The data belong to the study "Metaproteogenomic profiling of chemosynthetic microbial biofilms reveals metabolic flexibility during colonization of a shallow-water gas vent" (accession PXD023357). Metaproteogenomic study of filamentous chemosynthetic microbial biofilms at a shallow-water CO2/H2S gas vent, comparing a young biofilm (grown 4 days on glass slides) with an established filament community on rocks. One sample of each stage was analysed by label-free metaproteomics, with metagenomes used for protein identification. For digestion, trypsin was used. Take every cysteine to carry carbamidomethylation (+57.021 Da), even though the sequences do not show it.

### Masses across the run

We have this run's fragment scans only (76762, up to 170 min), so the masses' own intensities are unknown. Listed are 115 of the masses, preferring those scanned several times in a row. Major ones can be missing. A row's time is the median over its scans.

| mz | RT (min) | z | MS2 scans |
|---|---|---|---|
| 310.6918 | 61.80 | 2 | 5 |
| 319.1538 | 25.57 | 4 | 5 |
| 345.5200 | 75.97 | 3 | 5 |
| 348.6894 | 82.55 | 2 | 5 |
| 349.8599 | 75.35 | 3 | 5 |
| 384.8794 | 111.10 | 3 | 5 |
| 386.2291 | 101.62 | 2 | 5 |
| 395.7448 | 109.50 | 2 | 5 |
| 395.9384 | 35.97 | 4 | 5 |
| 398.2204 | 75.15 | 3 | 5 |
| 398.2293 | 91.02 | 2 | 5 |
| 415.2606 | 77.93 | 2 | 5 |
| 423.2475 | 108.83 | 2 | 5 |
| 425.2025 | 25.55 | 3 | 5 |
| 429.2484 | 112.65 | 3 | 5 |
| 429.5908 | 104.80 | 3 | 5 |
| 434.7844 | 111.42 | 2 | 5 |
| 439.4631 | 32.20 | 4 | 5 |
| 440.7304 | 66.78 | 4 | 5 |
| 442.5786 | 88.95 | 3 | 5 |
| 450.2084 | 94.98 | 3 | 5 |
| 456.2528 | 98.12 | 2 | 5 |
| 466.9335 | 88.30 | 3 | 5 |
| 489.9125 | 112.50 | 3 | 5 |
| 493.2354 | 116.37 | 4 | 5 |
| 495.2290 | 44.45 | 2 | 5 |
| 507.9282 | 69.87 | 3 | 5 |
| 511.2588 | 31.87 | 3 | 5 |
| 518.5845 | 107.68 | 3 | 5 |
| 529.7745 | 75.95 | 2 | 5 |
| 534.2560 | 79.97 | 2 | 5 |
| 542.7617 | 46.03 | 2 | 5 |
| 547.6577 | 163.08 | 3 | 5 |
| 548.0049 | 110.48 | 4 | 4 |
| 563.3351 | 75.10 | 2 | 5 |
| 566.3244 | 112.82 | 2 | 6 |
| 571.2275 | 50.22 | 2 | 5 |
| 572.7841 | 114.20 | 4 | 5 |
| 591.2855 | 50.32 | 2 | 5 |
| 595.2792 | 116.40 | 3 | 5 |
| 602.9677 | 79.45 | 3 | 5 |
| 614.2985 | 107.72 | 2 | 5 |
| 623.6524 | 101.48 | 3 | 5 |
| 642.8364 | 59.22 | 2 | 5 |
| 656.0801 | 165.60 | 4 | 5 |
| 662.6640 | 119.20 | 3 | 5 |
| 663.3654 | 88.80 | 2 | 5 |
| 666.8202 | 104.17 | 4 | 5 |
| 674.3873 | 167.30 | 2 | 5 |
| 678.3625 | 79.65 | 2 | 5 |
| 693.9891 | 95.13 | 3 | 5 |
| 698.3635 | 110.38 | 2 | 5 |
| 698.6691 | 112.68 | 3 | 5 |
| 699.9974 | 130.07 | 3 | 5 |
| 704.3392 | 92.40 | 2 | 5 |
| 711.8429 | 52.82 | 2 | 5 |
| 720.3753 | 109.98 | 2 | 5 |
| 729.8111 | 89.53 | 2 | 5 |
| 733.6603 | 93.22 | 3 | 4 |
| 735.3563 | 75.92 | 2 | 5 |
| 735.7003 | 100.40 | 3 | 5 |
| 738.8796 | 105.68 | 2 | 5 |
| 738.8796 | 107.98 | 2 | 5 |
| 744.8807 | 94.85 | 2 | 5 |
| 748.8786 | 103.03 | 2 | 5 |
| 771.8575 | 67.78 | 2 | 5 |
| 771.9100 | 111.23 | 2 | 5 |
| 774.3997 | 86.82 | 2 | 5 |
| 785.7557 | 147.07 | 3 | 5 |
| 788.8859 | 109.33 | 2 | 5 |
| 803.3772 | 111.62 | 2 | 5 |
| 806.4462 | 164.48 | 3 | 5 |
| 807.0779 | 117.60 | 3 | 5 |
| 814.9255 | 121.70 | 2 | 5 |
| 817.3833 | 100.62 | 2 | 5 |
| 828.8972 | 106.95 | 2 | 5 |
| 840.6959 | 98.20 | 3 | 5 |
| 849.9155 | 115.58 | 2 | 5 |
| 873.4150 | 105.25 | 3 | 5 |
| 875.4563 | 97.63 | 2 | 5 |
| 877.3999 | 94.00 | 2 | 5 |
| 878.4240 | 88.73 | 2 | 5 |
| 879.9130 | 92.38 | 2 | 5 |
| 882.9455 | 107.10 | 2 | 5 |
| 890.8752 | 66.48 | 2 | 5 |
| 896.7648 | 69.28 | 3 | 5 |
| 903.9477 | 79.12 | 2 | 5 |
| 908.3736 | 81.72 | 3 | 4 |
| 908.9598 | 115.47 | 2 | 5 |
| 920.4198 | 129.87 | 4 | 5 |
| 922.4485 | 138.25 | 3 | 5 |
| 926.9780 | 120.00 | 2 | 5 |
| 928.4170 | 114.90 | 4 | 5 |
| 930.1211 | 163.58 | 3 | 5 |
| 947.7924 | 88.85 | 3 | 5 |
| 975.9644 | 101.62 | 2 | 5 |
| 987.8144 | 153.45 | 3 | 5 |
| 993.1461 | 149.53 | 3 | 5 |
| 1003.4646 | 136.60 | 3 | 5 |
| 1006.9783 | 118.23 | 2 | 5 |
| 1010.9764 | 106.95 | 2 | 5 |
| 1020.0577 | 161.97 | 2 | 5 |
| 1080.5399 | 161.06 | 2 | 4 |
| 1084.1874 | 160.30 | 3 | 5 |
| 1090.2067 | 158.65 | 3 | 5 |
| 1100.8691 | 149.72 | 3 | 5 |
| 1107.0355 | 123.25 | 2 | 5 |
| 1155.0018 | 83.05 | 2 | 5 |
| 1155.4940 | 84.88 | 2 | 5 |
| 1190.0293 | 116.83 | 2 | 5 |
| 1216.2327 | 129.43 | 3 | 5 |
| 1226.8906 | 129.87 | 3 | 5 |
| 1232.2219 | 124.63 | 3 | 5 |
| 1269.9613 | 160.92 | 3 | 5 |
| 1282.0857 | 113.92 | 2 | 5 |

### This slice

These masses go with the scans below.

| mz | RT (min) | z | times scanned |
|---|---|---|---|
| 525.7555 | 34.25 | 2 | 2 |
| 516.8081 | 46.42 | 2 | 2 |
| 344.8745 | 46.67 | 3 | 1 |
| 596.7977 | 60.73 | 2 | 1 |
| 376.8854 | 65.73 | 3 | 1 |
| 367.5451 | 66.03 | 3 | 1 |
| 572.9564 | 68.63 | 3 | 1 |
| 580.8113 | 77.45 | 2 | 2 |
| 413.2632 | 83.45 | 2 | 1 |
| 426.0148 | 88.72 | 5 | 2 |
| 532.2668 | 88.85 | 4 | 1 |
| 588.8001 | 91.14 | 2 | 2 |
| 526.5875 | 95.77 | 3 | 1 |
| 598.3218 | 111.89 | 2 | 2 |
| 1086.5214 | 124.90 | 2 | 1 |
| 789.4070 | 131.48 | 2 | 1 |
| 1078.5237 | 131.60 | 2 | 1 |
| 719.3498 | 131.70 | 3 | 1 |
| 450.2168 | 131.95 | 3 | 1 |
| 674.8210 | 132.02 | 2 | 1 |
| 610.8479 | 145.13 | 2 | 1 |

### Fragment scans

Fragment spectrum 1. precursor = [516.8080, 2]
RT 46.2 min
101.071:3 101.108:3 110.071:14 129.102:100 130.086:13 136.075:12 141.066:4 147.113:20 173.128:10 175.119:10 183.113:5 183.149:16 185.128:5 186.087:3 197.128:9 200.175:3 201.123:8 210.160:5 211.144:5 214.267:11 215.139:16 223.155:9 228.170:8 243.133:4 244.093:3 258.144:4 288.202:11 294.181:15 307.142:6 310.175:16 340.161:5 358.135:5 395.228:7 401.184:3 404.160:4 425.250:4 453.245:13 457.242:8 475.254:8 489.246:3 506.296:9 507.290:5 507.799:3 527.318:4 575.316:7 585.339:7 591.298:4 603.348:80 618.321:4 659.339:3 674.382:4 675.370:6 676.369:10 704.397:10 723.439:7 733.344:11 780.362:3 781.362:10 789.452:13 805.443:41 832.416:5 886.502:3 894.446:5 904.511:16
Explained peaks: y1 +K (147.113), y2 +Y (310.175), y4 +PV (506.296), y5 +P (603.348), y6 +T (704.397), y7 +T (805.443), y8 +V (904.511), b2 +KV (228.170), b5 +TTP (527.318), b7 +PV (723.439), b8 +Y (886.502), y1-H2O (129.102), y1-NH3 (130.086), b2-H2O (210.160), b2-NH3 (211.144), a1 (101.108), a2 (200.175), prec-H2O++ (507.799), int. PPV (294.181), int. TPPV (395.228), int. PPVY (457.242), Y immonium (136.075)
Likeliest peptide: KVTTPPVYK
Est. probability: 99%

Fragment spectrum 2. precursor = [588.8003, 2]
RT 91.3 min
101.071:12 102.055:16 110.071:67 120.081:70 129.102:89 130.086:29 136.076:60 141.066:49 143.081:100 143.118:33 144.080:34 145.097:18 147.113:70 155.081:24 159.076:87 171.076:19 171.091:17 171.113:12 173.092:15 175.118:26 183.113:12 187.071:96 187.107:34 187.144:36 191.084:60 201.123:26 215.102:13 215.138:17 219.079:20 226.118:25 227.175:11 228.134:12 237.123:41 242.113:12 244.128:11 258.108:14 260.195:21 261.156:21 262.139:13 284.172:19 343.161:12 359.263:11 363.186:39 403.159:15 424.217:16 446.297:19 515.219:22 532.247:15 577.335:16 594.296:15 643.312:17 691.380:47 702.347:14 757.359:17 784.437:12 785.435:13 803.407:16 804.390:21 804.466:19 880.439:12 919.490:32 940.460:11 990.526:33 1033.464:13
Explained peaks: y1 +K (147.113), y2 +I (260.195), y3 +V (359.263), y4 +S (446.297), y5 +M (577.335), y6 +N (691.380), y7 +I (804.466), y8 +D (919.490), y9 +A (990.526), b2 +GE (187.071), b3 +A (258.108), y1-H2O (129.102), y1-NH3 (130.086), a2 (159.076), int. DIN (343.161), E immonium (102.055)
Likeliest peptide: GEADINMSVIK
Est. probability: 99%

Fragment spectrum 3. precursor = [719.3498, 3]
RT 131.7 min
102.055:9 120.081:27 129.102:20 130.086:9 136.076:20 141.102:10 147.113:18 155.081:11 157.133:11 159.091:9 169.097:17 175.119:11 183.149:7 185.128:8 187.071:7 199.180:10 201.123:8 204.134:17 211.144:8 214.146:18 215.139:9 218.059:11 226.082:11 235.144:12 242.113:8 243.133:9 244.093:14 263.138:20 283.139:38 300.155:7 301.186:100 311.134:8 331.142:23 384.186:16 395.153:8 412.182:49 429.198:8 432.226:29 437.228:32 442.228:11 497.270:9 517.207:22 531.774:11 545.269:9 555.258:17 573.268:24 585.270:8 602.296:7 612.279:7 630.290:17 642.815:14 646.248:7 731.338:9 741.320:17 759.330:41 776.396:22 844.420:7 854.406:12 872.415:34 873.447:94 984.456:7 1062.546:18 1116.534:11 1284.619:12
Explained peaks: y1 +K (147.113), y2 +G (204.134), y3 +P (301.186), y4 +M (432.226), y8 (776.396), y9 +P (873.447), y9++ (437.228), y11 +NE (1116.534), y13 +PA (1284.619), y13++ (642.815), b2 +CG (218.059), b3 +L (331.142), b5 +GE (517.207), b6 +I (630.290), b7 +E (759.330), b8 +I (872.415), y1-H2O (129.102), y1-NH3 (130.086), b6-H2O (612.279), b7-H2O (741.320), b8-H2O (854.406), a6 (602.296), a7 (731.338), a8 (844.420), int. PA-CO (141.102), int. PG (155.081), int. PA (169.097), int. IP-CO (183.149), int. GE (187.071), int. SI (201.123), int. IP (211.144), int. EI-CO (215.139), int. NE-H2O (226.082), int. PGS (242.113), int. EI (243.133), int. NE (244.093), int. PAN (283.139), int. LGE (300.155), int. PANE (412.182), int. GEIE (429.198), int. PGSSI (442.228), int. PGSSIM (573.268), E immonium (102.055)
Likeliest peptide: CGLGEIEIPANEPGSSIMPGK
Est. probability: 99%

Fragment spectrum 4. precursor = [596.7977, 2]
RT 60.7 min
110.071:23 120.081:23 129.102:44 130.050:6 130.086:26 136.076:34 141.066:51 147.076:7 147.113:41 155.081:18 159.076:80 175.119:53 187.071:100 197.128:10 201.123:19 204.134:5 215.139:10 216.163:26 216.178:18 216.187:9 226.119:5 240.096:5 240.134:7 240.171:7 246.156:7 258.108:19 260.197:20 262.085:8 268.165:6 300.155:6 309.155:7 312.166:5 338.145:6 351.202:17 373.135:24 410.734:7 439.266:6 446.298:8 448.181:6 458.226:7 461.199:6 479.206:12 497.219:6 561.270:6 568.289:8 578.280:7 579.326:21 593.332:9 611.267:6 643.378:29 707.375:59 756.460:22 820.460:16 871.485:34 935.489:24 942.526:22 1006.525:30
Relative to scan 2, this peptide measures about 15.99 Da heavier. Recurring here: scan 2's b2, b3, y1, y2 and y4. Shifted by that mass: scan 2's y5 to 593.332, y6 to 707.375, y7 to 820.460, y8 to 935.489, y9 to 1006.525.
Explained peaks: y1 +K (147.113), y2 +I (260.197), y4 +SV (446.298), y5 +M[Oxidation] (593.332), y6 +N (707.375), y7 +I (820.460), y7++ (410.734), y8 +D (935.489), y9 +A (1006.525), y10++ +E (568.289), b2 +GE (187.071), b3 +A (258.108), b4 +D (373.135), y1-H2O (129.102), y1-NH3 (130.086), y6-CH4SO (643.378), y7-CH4SO (756.460), y8-CH4SO (871.485), y9-CH4SO (942.526), b3-H2O (240.096), a2 (159.076), int. NM[Oxidation] (262.085), int. ADI (300.155)
Likeliest peptide: GEADINM[Oxidation]SVIK
Est. probability: 99%

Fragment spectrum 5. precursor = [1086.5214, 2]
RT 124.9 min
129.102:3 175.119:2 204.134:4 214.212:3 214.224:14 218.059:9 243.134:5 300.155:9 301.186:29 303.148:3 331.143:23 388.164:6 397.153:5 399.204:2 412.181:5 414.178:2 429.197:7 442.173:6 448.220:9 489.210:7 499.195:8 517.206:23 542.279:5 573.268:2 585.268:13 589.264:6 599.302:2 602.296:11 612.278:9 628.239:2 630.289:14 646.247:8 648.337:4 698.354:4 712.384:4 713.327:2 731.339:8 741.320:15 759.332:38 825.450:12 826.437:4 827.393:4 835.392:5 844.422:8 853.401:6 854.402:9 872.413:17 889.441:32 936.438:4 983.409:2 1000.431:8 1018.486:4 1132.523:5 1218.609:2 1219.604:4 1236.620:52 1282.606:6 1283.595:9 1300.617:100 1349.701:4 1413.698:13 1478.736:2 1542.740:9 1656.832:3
Against scan 3, this peptide measures about 16.00 Da heavier. The peaks in common include that scan's b2, b3, b5, b6, b7, b8, y2 and y3. Moved by the same mass: scan 3's y4 to 448.220, y9 to 889.441, y11 to 1132.523, y13 to 1300.617.
Explained peaks: y2 +GK (204.134), y3 +P (301.186), y4 +M[Oxidation] (448.220), y6 +SI (648.337), y9 +PGS (889.441), y10 +E (1018.486), y11 +N (1132.523), y13 +PA (1300.617), y14 +I (1413.698), y15 +E (1542.740), b2 +CG (218.059), b3 +L (331.143), b4 +G (388.164), b5 +E (517.206), b6 +I (630.289), b7 +E (759.332), b8 +I (872.413), b12 (1283.595), y1-H2O (129.102), y9-CH4SO (825.450), y13-CH4SO (1236.620), y13-H2O (1282.606), y14-CH4SO (1349.701), y14-H2O++ (698.354), y15-CH4SO (1478.736), b5-H2O (499.195), b6-H2O (612.278), b7-H2O (741.320), b8-H2O (854.402), a3 (303.148), a5 (489.210), a6 (602.296), a7 (731.339), a8 (844.422), int. EI (243.134), int. LGE (300.155), int. PANE (412.181), int. GEIE (429.197), int. PGSSIM[Oxidation] (589.264)
Likeliest peptide: CGLGEIEIPANEPGSSIM[Oxidation]PGK
Est. probability: 99%

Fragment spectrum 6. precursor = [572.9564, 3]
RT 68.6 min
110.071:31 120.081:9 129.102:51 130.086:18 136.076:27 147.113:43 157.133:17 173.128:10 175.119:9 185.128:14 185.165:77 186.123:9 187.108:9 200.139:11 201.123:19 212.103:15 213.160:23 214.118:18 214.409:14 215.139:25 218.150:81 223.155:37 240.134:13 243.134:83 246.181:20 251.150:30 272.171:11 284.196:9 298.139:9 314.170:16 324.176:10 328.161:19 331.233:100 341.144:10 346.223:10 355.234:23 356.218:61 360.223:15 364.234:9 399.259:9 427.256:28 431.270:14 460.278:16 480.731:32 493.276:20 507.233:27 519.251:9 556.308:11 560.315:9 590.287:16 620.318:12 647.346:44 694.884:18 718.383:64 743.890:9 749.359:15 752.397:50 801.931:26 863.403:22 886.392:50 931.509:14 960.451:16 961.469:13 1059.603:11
Explained peaks: nothing assigned
Likeliest peptide: unidentified

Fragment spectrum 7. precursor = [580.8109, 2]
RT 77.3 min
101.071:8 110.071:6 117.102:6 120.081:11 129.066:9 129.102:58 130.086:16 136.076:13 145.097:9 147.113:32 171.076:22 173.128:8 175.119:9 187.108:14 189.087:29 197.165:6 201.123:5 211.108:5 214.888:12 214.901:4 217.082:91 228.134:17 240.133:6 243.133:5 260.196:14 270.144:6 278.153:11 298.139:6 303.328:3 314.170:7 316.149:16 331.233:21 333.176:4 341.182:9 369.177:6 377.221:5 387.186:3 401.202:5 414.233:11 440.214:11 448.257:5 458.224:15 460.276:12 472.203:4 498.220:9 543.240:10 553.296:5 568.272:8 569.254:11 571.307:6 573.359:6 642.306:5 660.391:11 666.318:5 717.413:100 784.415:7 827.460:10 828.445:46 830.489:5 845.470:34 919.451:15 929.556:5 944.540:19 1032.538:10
Explained peaks: y1 +K (147.113), y2 +I (260.196), y3 +A (331.233), y4 +E (460.276), y5 +L (573.359), y6 +S (660.391), y7 +G (717.413), y8 +Q (845.470), y9 +V (944.540), b2 +TD (217.082), b3 +V (316.149), y1-H2O (129.102), y1-NH3 (130.086), y8-H2O (827.460), y8-NH3 (828.445), y8-H2O++ (414.233), b3-H2O (298.139), a2 (189.087), int. SL-CO (173.128), int. SL (201.123), int. VQ (228.134), int. LE (243.133), int. LEA (314.170), int. GSLE (387.186), int. SLEA (401.202), Q immonium (101.071)
Likeliest peptide: TDVQGSLEAIK
Est. probability: 99%

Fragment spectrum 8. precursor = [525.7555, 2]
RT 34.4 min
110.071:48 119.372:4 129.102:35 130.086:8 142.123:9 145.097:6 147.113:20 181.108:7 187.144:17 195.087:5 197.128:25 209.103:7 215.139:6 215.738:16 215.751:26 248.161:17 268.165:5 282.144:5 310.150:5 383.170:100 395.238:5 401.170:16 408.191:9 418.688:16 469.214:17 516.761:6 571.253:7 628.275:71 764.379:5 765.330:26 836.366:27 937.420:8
Explained peaks: y1 +K (147.113), y2 +T (248.161), y3 +C (408.191), y4 +Y (571.253), y5 +G (628.275), y6 +H (765.330), y6++ (383.170), y7 +A (836.366), y7++ (418.688), y8 +T (937.420), y8++ (469.214), b2 +LT (215.139), y1-H2O (129.102), y1-NH3 (130.086), b2-H2O (197.128), b3-H2O (268.165), a2 (187.144), int. AH-CO (181.108), int. HG (195.087), int. AH (209.103), int. TAH (310.150), H immonium (110.071)
Likeliest peptide: LTAHGYCTK
Est. probability: 99%

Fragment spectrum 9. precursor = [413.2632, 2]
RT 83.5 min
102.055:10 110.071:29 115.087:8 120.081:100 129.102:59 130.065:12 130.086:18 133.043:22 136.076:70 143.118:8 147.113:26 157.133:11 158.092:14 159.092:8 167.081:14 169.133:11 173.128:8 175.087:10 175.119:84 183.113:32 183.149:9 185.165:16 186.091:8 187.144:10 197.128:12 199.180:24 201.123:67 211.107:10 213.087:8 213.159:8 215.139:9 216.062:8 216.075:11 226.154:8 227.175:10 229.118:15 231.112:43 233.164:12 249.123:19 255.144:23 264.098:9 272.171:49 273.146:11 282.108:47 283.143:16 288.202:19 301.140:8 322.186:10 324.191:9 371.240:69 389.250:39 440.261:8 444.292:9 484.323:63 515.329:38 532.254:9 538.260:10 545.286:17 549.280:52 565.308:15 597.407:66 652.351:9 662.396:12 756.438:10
Explained peaks: nothing assigned
Likeliest peptide: no reliable match

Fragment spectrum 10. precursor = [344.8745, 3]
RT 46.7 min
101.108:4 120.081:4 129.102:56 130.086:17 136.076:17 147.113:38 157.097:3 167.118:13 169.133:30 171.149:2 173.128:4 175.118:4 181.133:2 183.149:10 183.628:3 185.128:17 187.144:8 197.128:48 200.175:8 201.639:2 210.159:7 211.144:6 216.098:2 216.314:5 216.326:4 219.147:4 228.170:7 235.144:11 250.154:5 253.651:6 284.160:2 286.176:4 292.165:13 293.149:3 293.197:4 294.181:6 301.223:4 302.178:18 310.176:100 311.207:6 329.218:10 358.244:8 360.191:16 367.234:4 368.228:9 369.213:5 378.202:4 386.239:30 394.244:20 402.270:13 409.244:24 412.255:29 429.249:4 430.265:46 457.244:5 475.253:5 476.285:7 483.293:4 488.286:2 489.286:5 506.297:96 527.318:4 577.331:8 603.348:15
Same neutral mass as scan 1, in a different charge state and at about the same time. Recurring here: that scan's b2, b5, y1, y2, y4 and y5.
Explained peaks: y1 +K (147.113), y2 +Y (310.176), y3 +V (409.244), y4 +P (506.297), y4++ (253.651), y5 +P (603.348), y5++ (302.178), b2 +KV (228.170), b3 +T (329.218), b4 +T (430.265), b5 +P (527.318), y1-H2O (129.102), y1-NH3 (130.086), y2-H2O (292.165), y2-NH3 (293.149), y4-H2O (488.286), b2-H2O (210.159), b2-NH3 (211.144), b3-H2O (311.207), b4-H2O (412.255), a1 (101.108), a2 (200.175), a3 (301.223), a4 (402.270), int. PV-CO (169.133), int. PV (197.128), int. PPV (294.181), int. PVY (360.191), int. PPVY (457.244), Y immonium (136.076)
Likeliest peptide: KVTTPPVYK
Est. probability: 99%

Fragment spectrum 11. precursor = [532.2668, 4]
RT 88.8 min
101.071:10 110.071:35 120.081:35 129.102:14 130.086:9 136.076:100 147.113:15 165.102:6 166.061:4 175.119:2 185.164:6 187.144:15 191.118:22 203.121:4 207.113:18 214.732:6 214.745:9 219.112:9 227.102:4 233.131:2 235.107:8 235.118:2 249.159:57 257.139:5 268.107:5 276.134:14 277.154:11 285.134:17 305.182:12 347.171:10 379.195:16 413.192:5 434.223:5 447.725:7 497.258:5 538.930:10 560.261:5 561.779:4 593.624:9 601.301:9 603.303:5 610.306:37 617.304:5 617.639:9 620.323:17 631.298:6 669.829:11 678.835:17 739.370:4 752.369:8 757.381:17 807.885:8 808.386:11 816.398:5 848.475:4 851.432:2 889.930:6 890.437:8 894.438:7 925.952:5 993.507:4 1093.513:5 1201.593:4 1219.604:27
Explained peaks: y1 +K (147.113), y3 +GT (305.182), y4 +E (434.223), y6 +SV (620.323), y7 +H (757.381), y7++ (379.195), y8 +H (894.438), y8++ (447.725), y9 +V (993.507), y9++ (497.258), y10++ +E (561.779), y11 +P (1219.604), y11++ (610.306), y12++ +H (678.835), y13++ +F (752.369), y14++ +Q (816.398), y15++ +F (889.930), y15+++ (593.624), y16+++ +A (617.304), b2 +LY (277.154), y1-H2O (129.102), y1-NH3 (130.086), y6-NH3 (603.303), y7-H2O (739.370), y11-H2O (1201.593), y11-H2O++ (601.301), y12-H2O++ (669.829), y14-NH3++ (807.885), a2 (249.159), int. AF-CO (191.118), int. YA-CO (207.113), int. AF (219.112), int. PE (227.102), int. YA (235.107), int. HP (235.118), int. FH-CO (257.139), int. FQ (276.134), int. FH (285.134), int. AFQ (347.171), int. QFH (413.192), int. FQFH (560.261), Q immonium (101.071), H immonium (110.071), F immonium (120.081), Y immonium (136.076), y16+++ isotope (617.639), y14-NH3++ isotope (808.386), y15++ isotope (890.437)
Likeliest peptide: LYAFQFHPEVHHSVEGTK
Est. probability: 99%

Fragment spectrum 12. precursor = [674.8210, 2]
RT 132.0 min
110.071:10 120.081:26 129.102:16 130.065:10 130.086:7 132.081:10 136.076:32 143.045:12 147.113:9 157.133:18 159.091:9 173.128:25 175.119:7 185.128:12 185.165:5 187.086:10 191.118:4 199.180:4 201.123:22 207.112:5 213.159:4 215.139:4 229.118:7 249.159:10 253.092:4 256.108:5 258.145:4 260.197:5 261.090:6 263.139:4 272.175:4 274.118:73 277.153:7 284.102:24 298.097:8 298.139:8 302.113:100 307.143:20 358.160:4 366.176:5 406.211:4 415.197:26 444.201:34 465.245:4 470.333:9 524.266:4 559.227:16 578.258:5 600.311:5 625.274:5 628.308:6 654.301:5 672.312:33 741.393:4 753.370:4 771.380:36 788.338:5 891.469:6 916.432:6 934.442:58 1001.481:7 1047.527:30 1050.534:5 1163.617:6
Explained peaks: y1 +K (147.113), y2 +C (307.143), y3 +H (444.201), y4 +D (559.227), y5 +L (672.312), y6 +V (771.380), y7 +Y (934.442), y8 +L (1047.527), y8++ (524.266), b2 +DW (302.113), b3 +L (415.197), b4 +Y (578.258), y1-H2O (129.102), y1-NH3 (130.086), y5-H2O (654.301), y6-H2O (753.370), y7-H2O (916.432), b2-H2O (284.102), a2 (274.118), int. VL-CO (185.165), int. LD-CO (201.123), int. VL (213.159), int. LD (229.118), int. LY-CO (249.159), int. DH (253.092), int. YV (263.139), int. LY (277.153), int. HC (298.097), int. LDH (366.176), int. VLDH (465.245), H immonium (110.071), Y immonium (136.076), W immonium (159.091)
Likeliest peptide: DWLYVLDHCK
Est. probability: 99%

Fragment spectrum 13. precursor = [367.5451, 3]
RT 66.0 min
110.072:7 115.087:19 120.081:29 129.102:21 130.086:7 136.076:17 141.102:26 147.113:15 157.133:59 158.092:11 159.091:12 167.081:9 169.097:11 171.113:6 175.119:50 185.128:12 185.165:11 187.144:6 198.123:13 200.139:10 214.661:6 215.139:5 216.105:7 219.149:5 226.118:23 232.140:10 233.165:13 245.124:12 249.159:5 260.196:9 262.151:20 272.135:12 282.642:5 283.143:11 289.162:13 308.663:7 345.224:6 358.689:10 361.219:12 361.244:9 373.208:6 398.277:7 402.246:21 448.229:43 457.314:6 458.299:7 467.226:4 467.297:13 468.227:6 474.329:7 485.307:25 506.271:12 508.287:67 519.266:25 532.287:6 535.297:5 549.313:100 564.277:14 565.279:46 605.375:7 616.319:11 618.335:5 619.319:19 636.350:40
Explained peaks: y1 +R (175.119), y2 +S (262.151), y3 +W (448.229), y4 +A (519.266), y5 +P (616.319), y5++ (308.663), b4 (398.277), b5 +S (485.307), y1-NH3 (158.092), y2-NH3 (245.124), y3-NH3++ (216.105), b3-H2O++ (141.102), b5-H2O (467.297), a5 (457.314), W immonium (159.091)
Likeliest peptide: KLGVSPAWSR
Est. probability: 99%

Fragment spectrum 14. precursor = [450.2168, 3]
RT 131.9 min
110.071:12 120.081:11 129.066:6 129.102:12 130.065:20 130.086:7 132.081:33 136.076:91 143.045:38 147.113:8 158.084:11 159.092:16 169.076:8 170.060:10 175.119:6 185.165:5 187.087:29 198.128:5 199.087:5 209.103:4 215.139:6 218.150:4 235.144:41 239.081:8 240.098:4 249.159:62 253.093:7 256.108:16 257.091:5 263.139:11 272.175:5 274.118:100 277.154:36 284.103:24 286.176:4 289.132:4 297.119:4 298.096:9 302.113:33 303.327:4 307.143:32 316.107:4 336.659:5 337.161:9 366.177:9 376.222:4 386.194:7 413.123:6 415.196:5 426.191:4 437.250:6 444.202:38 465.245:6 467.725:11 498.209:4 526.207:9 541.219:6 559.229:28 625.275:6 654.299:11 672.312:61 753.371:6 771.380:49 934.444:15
Same neutral mass as scan 12, at another charge and at about the same time. The peaks in common include scan 12's b3, y1, y2, y3, y4, y5, y6 and y7.
Explained peaks: y1 +K (147.113), y2 +C (307.143), y3 +H (444.202), y4 +D (559.229), y5 +L (672.312), y5++ (336.659), y6 +V (771.380), y6++ (386.194), y7 +Y (934.444), y7++ (467.725), b2 +DW (302.113), b3 +L (415.196), y1-H2O (129.102), y1-NH3 (130.086), y2-H2O (289.132), y3-H2O (426.191), y4-H2O (541.219), y5-H2O (654.299), y6-H2O (753.371), b2-H2O (284.103), a2 (274.118), int. YV-CO (235.144), int. LY-CO (249.159), int. DH (253.093), int. YV (263.139), int. LY (277.154), int. HC (298.096), int. LDH (366.177), int. LYV (376.222), int. DHC (413.123), int. VLDH (465.245), int. LDHC (526.207), H immonium (110.071), Y immonium (136.076), W immonium (159.092)
Likeliest peptide: DWLYVLDHCK
Est. probability: 99%

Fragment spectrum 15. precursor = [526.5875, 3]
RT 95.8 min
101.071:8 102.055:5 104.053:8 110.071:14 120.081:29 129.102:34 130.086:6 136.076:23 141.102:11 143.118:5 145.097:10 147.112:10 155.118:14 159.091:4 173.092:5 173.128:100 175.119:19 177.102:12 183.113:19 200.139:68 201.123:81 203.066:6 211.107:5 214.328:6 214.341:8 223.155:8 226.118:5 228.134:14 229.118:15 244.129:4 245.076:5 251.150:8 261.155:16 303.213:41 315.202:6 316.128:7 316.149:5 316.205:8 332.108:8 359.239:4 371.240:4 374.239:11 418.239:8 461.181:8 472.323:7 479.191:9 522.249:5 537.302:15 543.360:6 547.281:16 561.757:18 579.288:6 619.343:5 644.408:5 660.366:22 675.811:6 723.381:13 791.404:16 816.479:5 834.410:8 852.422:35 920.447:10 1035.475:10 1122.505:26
Explained peaks: y1 +R (175.119), y2 +K (303.213), y3 +D (418.239), y4 +E (547.281), y5 +L (660.366), y6 +M (791.404), y7 +E (920.447), y8 +D (1035.475), y9 +S (1122.505), y9++ (561.757), y11++ +DI (675.811), b2 +NI (228.134), b2-NH3 (211.107), a2 (200.139), int. DIS (316.149), int. SDE (332.108), E immonium (102.055), M immonium (104.053)
Likeliest peptide: NIDISDEMLEDKR
Est. probability: 99%

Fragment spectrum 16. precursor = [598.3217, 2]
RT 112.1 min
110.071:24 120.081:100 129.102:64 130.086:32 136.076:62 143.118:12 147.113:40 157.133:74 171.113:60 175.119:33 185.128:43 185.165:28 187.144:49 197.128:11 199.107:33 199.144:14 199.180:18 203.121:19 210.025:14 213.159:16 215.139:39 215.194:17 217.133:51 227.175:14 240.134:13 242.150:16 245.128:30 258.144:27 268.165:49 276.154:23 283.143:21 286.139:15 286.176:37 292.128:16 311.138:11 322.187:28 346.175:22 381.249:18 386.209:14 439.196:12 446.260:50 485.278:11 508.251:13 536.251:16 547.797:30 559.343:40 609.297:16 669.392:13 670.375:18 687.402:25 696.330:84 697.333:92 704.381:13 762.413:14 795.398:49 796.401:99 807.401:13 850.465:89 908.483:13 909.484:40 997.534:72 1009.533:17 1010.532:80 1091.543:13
Explained peaks: y1 +K (147.113), y2 +E (276.154), y4 +GI (446.260), y5 +I (559.343), y6 +Q (687.402), y7 +Y (850.465), y8 +F (997.534), y9++ +P (547.797), b2 +TP (199.107), b3 +F (346.175), b7 (807.401), y1-H2O (129.102), y1-NH3 (130.086), y2-H2O (258.144), y6-H2O (669.392), y6-NH3 (670.375), a2 (171.113), int. FYQ (439.196), int. PFYQ (536.251), F immonium (120.081), Y immonium (136.076)
Likeliest peptide: TPFYQIGIEK
Est. probability: 99%

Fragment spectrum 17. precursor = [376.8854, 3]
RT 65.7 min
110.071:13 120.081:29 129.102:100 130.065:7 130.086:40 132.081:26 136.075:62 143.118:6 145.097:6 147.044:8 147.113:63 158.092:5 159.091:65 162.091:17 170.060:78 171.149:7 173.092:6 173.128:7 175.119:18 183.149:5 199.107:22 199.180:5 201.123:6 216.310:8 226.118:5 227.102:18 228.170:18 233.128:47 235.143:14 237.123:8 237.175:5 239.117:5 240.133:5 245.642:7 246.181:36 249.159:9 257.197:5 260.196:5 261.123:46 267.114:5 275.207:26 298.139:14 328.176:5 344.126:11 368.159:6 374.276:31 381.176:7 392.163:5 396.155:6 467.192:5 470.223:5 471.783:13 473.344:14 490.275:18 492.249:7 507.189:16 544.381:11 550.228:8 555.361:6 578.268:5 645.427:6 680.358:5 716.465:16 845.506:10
Explained peaks: y1 +K (147.113), y2 +K (275.207), y3 +V (374.276), y4 +V (473.344), y4++ (237.175), y5 +A (544.381), y6 +T (645.427), y7 +A (716.465), y8 +E (845.506), y9++ +P (471.783), y1-H2O (129.102), y1-NH3 (130.086), y2-H2O (257.197), int. PEA (298.139), int. PEATA (470.223), W immonium (159.091)
Likeliest peptide: WPEATAVVKK
Est. probability: 99%

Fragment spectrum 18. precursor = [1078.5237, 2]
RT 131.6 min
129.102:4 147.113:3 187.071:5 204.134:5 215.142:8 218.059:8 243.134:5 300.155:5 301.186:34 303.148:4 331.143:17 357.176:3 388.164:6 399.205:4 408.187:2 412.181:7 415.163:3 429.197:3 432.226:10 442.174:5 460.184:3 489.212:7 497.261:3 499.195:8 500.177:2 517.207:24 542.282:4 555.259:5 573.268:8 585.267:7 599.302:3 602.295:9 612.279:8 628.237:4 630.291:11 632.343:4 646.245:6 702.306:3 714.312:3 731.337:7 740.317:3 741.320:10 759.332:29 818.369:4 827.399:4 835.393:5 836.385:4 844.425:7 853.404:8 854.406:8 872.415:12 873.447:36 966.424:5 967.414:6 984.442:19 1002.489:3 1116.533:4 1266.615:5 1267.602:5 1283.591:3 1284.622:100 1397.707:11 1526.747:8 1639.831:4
The same neutral mass as scan 3, at another charge and at about the same time. Shared peaks include that scan's b8, y1, y2, y3, y4, y9, y11 and y13.
Explained peaks: y1 +K (147.113), y2 +G (204.134), y3 +P (301.186), y4 +M (432.226), y6 +SI (632.343), y9 +PGS (873.447), y10 +E (1002.489), y11 +N (1116.533), y13 +PA (1284.622), y14 +I (1397.707), y15 +E (1526.747), y16 +I (1639.831), b2 +CG (218.059), b3 +L (331.143), b4 +G (388.164), b5 +E (517.207), b6 +I (630.291), b7 +E (759.332), b8 +I (872.415), b12 (1283.591), y1-H2O (129.102), y13-H2O (1266.615), y13-NH3 (1267.602), b5-H2O (499.195), b6-H2O (612.279), b7-H2O (741.320), b8-H2O (854.406), a3 (303.148), a5 (489.212), a6 (602.295), a7 (731.337), a8 (844.425), int. GE (187.071), int. EI (243.134), int. LGE (300.155), int. GLGE (357.176), int. IMPG (399.205), int. PANE (412.181), int. GEIE (429.197), int. PGSSIM (573.268)
Likeliest peptide: CGLGEIEIPANEPGSSIMPGK
Est. probability: 99%

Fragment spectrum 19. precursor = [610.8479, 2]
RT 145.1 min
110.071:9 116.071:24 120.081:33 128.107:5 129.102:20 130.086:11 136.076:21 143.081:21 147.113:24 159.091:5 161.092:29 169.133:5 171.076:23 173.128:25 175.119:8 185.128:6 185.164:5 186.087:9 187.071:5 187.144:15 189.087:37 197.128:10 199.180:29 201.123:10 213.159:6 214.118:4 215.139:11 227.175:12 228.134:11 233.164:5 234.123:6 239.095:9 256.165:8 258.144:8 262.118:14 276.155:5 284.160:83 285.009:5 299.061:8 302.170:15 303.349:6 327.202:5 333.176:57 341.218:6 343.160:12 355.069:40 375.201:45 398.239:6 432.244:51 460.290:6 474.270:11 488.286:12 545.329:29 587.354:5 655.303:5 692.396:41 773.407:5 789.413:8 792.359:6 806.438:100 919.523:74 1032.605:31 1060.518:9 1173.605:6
Explained peaks: y1 +K (147.113), y2 +E (276.155), y3 +G (333.176), y4 +V (432.244), y5 +L (545.329), y6 +F (692.396), y7 +N (806.438), y8 +L (919.523), y9 +L (1032.605), b2 +ST (189.087), b3 +L (302.170), y1-H2O (129.102), y1-NH3 (130.086), y2-H2O (258.144), y7-NH3 (789.413), b2-H2O (171.076), b3-H2O (284.160), a2 (161.092), int. LV-CO (185.164), int. GE (187.071), int. TL-CO (187.144), int. TL-H2O (197.128), int. LL-CO (199.180), int. LV (213.159), int. TL (215.139), int. LL (227.175), int. LN (228.134), int. NF-CO (234.123), int. NF (262.118), int. LLN (341.218), int. LNF (375.201), int. NFLV (474.270), int. LLNF (488.286), F immonium (120.081)
Likeliest peptide: STLLNFLVGEK
Est. probability: 99%

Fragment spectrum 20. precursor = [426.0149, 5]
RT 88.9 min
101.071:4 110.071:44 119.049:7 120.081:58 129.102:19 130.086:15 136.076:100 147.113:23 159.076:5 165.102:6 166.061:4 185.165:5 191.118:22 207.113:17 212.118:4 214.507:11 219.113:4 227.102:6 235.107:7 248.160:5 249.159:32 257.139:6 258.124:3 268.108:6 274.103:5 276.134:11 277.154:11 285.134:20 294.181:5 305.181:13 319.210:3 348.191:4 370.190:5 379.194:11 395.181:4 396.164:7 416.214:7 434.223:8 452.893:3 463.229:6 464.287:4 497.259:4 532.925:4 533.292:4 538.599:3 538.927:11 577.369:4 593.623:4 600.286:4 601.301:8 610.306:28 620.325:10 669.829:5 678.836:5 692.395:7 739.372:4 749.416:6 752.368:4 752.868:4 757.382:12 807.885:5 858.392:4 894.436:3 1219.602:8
Same neutral mass as scan 11, at another charge and at about the same time. Shared peaks include scan 11's y7++, y8, y9++, y11, y11++, y12++, y13++ and y15+++.
Explained peaks: y1 +K (147.113), y2 +T (248.160), y3 +G (305.181), y4 +E (434.223), y5 +V (533.292), y6 +S (620.325), y7 +H (757.382), y7++ (379.194), y8 +H (894.436), y9++ +V (497.259), y11 +PE (1219.602), y11++ (610.306), y12++ +H (678.836), y12+++ (452.893), y13++ +F (752.368), y15+++ +FQ (593.623), b2 +LY (277.154), b3 +A (348.191), y1-H2O (129.102), y1-NH3 (130.086), y4-H2O (416.214), y7-H2O (739.372), y7-H2O++ (370.190), y11-H2O++ (601.301), y12-H2O++ (669.829), y14-NH3++ (807.885), a2 (249.159), int. GT (159.076), int. AF-CO (191.118), int. YA-CO (207.113), int. AF (219.113), int. PE (227.102), int. YA (235.107), int. FH-CO (257.139), int. FQ (276.134), int. FH (285.134), int. HPEV (463.229), int. PEVHH (600.286), Q immonium (101.071), H immonium (110.071), F immonium (120.081), Y immonium (136.076), y13++ isotope (752.868)
Likeliest peptide: LYAFQFHPEVHHSVEGTK
Est. probability: 99%

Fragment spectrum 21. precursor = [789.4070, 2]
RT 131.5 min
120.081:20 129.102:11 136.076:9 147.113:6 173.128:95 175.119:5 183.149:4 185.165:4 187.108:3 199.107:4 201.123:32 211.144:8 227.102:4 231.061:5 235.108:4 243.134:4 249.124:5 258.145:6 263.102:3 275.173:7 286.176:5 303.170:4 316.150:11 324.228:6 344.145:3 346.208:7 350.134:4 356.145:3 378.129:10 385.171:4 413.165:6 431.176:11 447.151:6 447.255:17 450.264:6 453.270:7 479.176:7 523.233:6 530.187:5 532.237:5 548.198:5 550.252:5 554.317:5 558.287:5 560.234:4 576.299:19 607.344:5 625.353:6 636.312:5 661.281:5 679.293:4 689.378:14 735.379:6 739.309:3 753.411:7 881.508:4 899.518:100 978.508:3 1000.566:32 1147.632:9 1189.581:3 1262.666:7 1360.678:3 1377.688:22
Explained peaks: y1 +K (147.113), y2 +Q (275.173), y3 +A (346.208), y4 +T (447.255), y5 +E (576.299), y6 +I (689.378), y8 +PL (899.518), y8++ (450.264), y9 +T (1000.566), y10 +F (1147.632), y11 +D (1262.666), y12 +D (1377.688), b2 +SI (201.123), b3 +D (316.150), b4 +D (431.176), b6 +FT (679.293), y1-H2O (129.102), y2-NH3 (258.145), y5-H2O (558.287), y8-H2O (881.508), b4-H2O (413.165), b5-H2O (560.234), b6-H2O (661.281), a2 (173.128), int. PL-CO (183.149), int. TP (199.107), int. PL (211.144), int. DD (231.061), int. DF-CO (235.108), int. IE (243.134), int. FT (249.124), int. DF (263.102), int. PLI (324.228), int. IDD (344.145), int. DDF (378.129), int. PLIE (453.270), int. DDFT (479.176), int. PLIET (554.317), int. PLIETA (625.353), F immonium (120.081)
Likeliest peptide: SIDDFTPLIETAQK
Est. probability: 99%

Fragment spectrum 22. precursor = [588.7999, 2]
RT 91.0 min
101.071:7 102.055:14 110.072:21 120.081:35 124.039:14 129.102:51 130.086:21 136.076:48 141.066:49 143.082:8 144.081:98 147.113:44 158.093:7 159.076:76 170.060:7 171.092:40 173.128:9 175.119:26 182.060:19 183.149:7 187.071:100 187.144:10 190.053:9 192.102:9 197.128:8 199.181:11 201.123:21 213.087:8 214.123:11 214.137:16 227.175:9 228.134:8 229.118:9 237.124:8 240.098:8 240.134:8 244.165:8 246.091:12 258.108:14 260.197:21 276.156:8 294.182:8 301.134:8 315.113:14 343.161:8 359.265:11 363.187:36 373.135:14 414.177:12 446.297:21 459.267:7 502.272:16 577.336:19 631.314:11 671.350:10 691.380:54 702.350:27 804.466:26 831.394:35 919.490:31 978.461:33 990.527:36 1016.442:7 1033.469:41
Same precursor as scan 2 and at about the same time. Recurring here: that scan's y2, y3, y4, y5, y6, y7, y8 and y9.
Explained peaks: y1 +K (147.113), y2 +I (260.197), y3 +V (359.265), y4 +S (446.297), y5 +M (577.336), y6 +N (691.380), y7 +I (804.466), y8 +D (919.490), y9 +A (990.527), b2 +GE (187.071), b3 +A (258.108), b4 +D (373.135), y1-H2O (129.102), y1-NH3 (130.086), b3-H2O (240.098), a2 (159.076), int. DIN (343.161), E immonium (102.055)
Likeliest peptide: GEADINMSVIK
Est. probability: 99%

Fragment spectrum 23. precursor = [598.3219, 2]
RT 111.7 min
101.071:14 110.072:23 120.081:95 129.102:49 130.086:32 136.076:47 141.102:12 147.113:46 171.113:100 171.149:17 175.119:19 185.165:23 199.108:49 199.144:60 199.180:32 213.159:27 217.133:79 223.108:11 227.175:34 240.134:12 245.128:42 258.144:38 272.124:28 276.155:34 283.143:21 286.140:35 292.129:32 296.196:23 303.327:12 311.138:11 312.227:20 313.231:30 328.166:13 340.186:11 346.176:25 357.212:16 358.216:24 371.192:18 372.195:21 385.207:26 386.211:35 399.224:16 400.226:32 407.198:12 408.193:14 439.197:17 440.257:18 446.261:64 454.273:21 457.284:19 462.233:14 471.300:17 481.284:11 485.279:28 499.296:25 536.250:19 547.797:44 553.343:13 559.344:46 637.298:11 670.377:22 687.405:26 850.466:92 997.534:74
The same precursor as scan 16 and at about the same time. Shared peaks include that scan's y1, y2, y4, y5, y6, y7, y8 and y9++.
Explained peaks: y1 +K (147.113), y2 +E (276.155), y4 +GI (446.261), y5 +I (559.344), y6 +Q (687.405), y7 +Y (850.466), y8 +F (997.534), y9++ +P (547.797), b2 +TP (199.108), b3 +F (346.176), b5 +YQ (637.298), y1-H2O (129.102), y1-NH3 (130.086), y2-H2O (258.144), y6-NH3 (670.377), b3-H2O (328.166), a2 (171.113), int. PF-CO (217.133), int. PF (245.128), int. FY-CO (283.143), int. YQ (292.129), int. FY (311.138), int. PFY (408.193), int. FYQ (439.197), int. YQIG (462.233), int. PFYQ (536.250), Q immonium (101.071), F immonium (120.081), Y immonium (136.076)
Likeliest peptide: TPFYQIGIEK
Est. probability: 99%

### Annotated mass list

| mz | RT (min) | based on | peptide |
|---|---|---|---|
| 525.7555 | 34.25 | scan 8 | LTAHGYCTK |
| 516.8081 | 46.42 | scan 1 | KVTTPPVYK |
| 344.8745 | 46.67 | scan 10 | KVTTPPVYK |
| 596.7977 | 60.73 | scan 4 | GEADINM[Oxidation]SVIK |
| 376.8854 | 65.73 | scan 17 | WPEATAVVKK |
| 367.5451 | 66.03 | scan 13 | KLGVSPAWSR |
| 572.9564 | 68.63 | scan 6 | unknown |
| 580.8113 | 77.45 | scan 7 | TDVQGSLEAIK |
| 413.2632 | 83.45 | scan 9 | unknown |
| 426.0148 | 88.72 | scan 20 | LYAFQFHPEVHHSVEGTK |
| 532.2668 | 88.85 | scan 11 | LYAFQFHPEVHHSVEGTK |
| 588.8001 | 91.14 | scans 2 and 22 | GEADINMSVIK |
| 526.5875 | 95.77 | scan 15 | NIDISDEMLEDKR |
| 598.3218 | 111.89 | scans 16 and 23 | TPFYQIGIEK |
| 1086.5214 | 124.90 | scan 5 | CGLGEIEIPANEPGSSIM[Oxidation]PGK |
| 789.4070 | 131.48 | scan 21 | SIDDFTPLIETAQK |
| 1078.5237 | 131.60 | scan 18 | CGLGEIEIPANEPGSSIMPGK |
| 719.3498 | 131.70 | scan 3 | CGLGEIEIPANEPGSSIMPGK |
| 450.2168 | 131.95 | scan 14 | DWLYVLDHCK |
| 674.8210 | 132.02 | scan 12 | DWLYVLDHCK |
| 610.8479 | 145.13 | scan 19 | STLLNFLVGEK |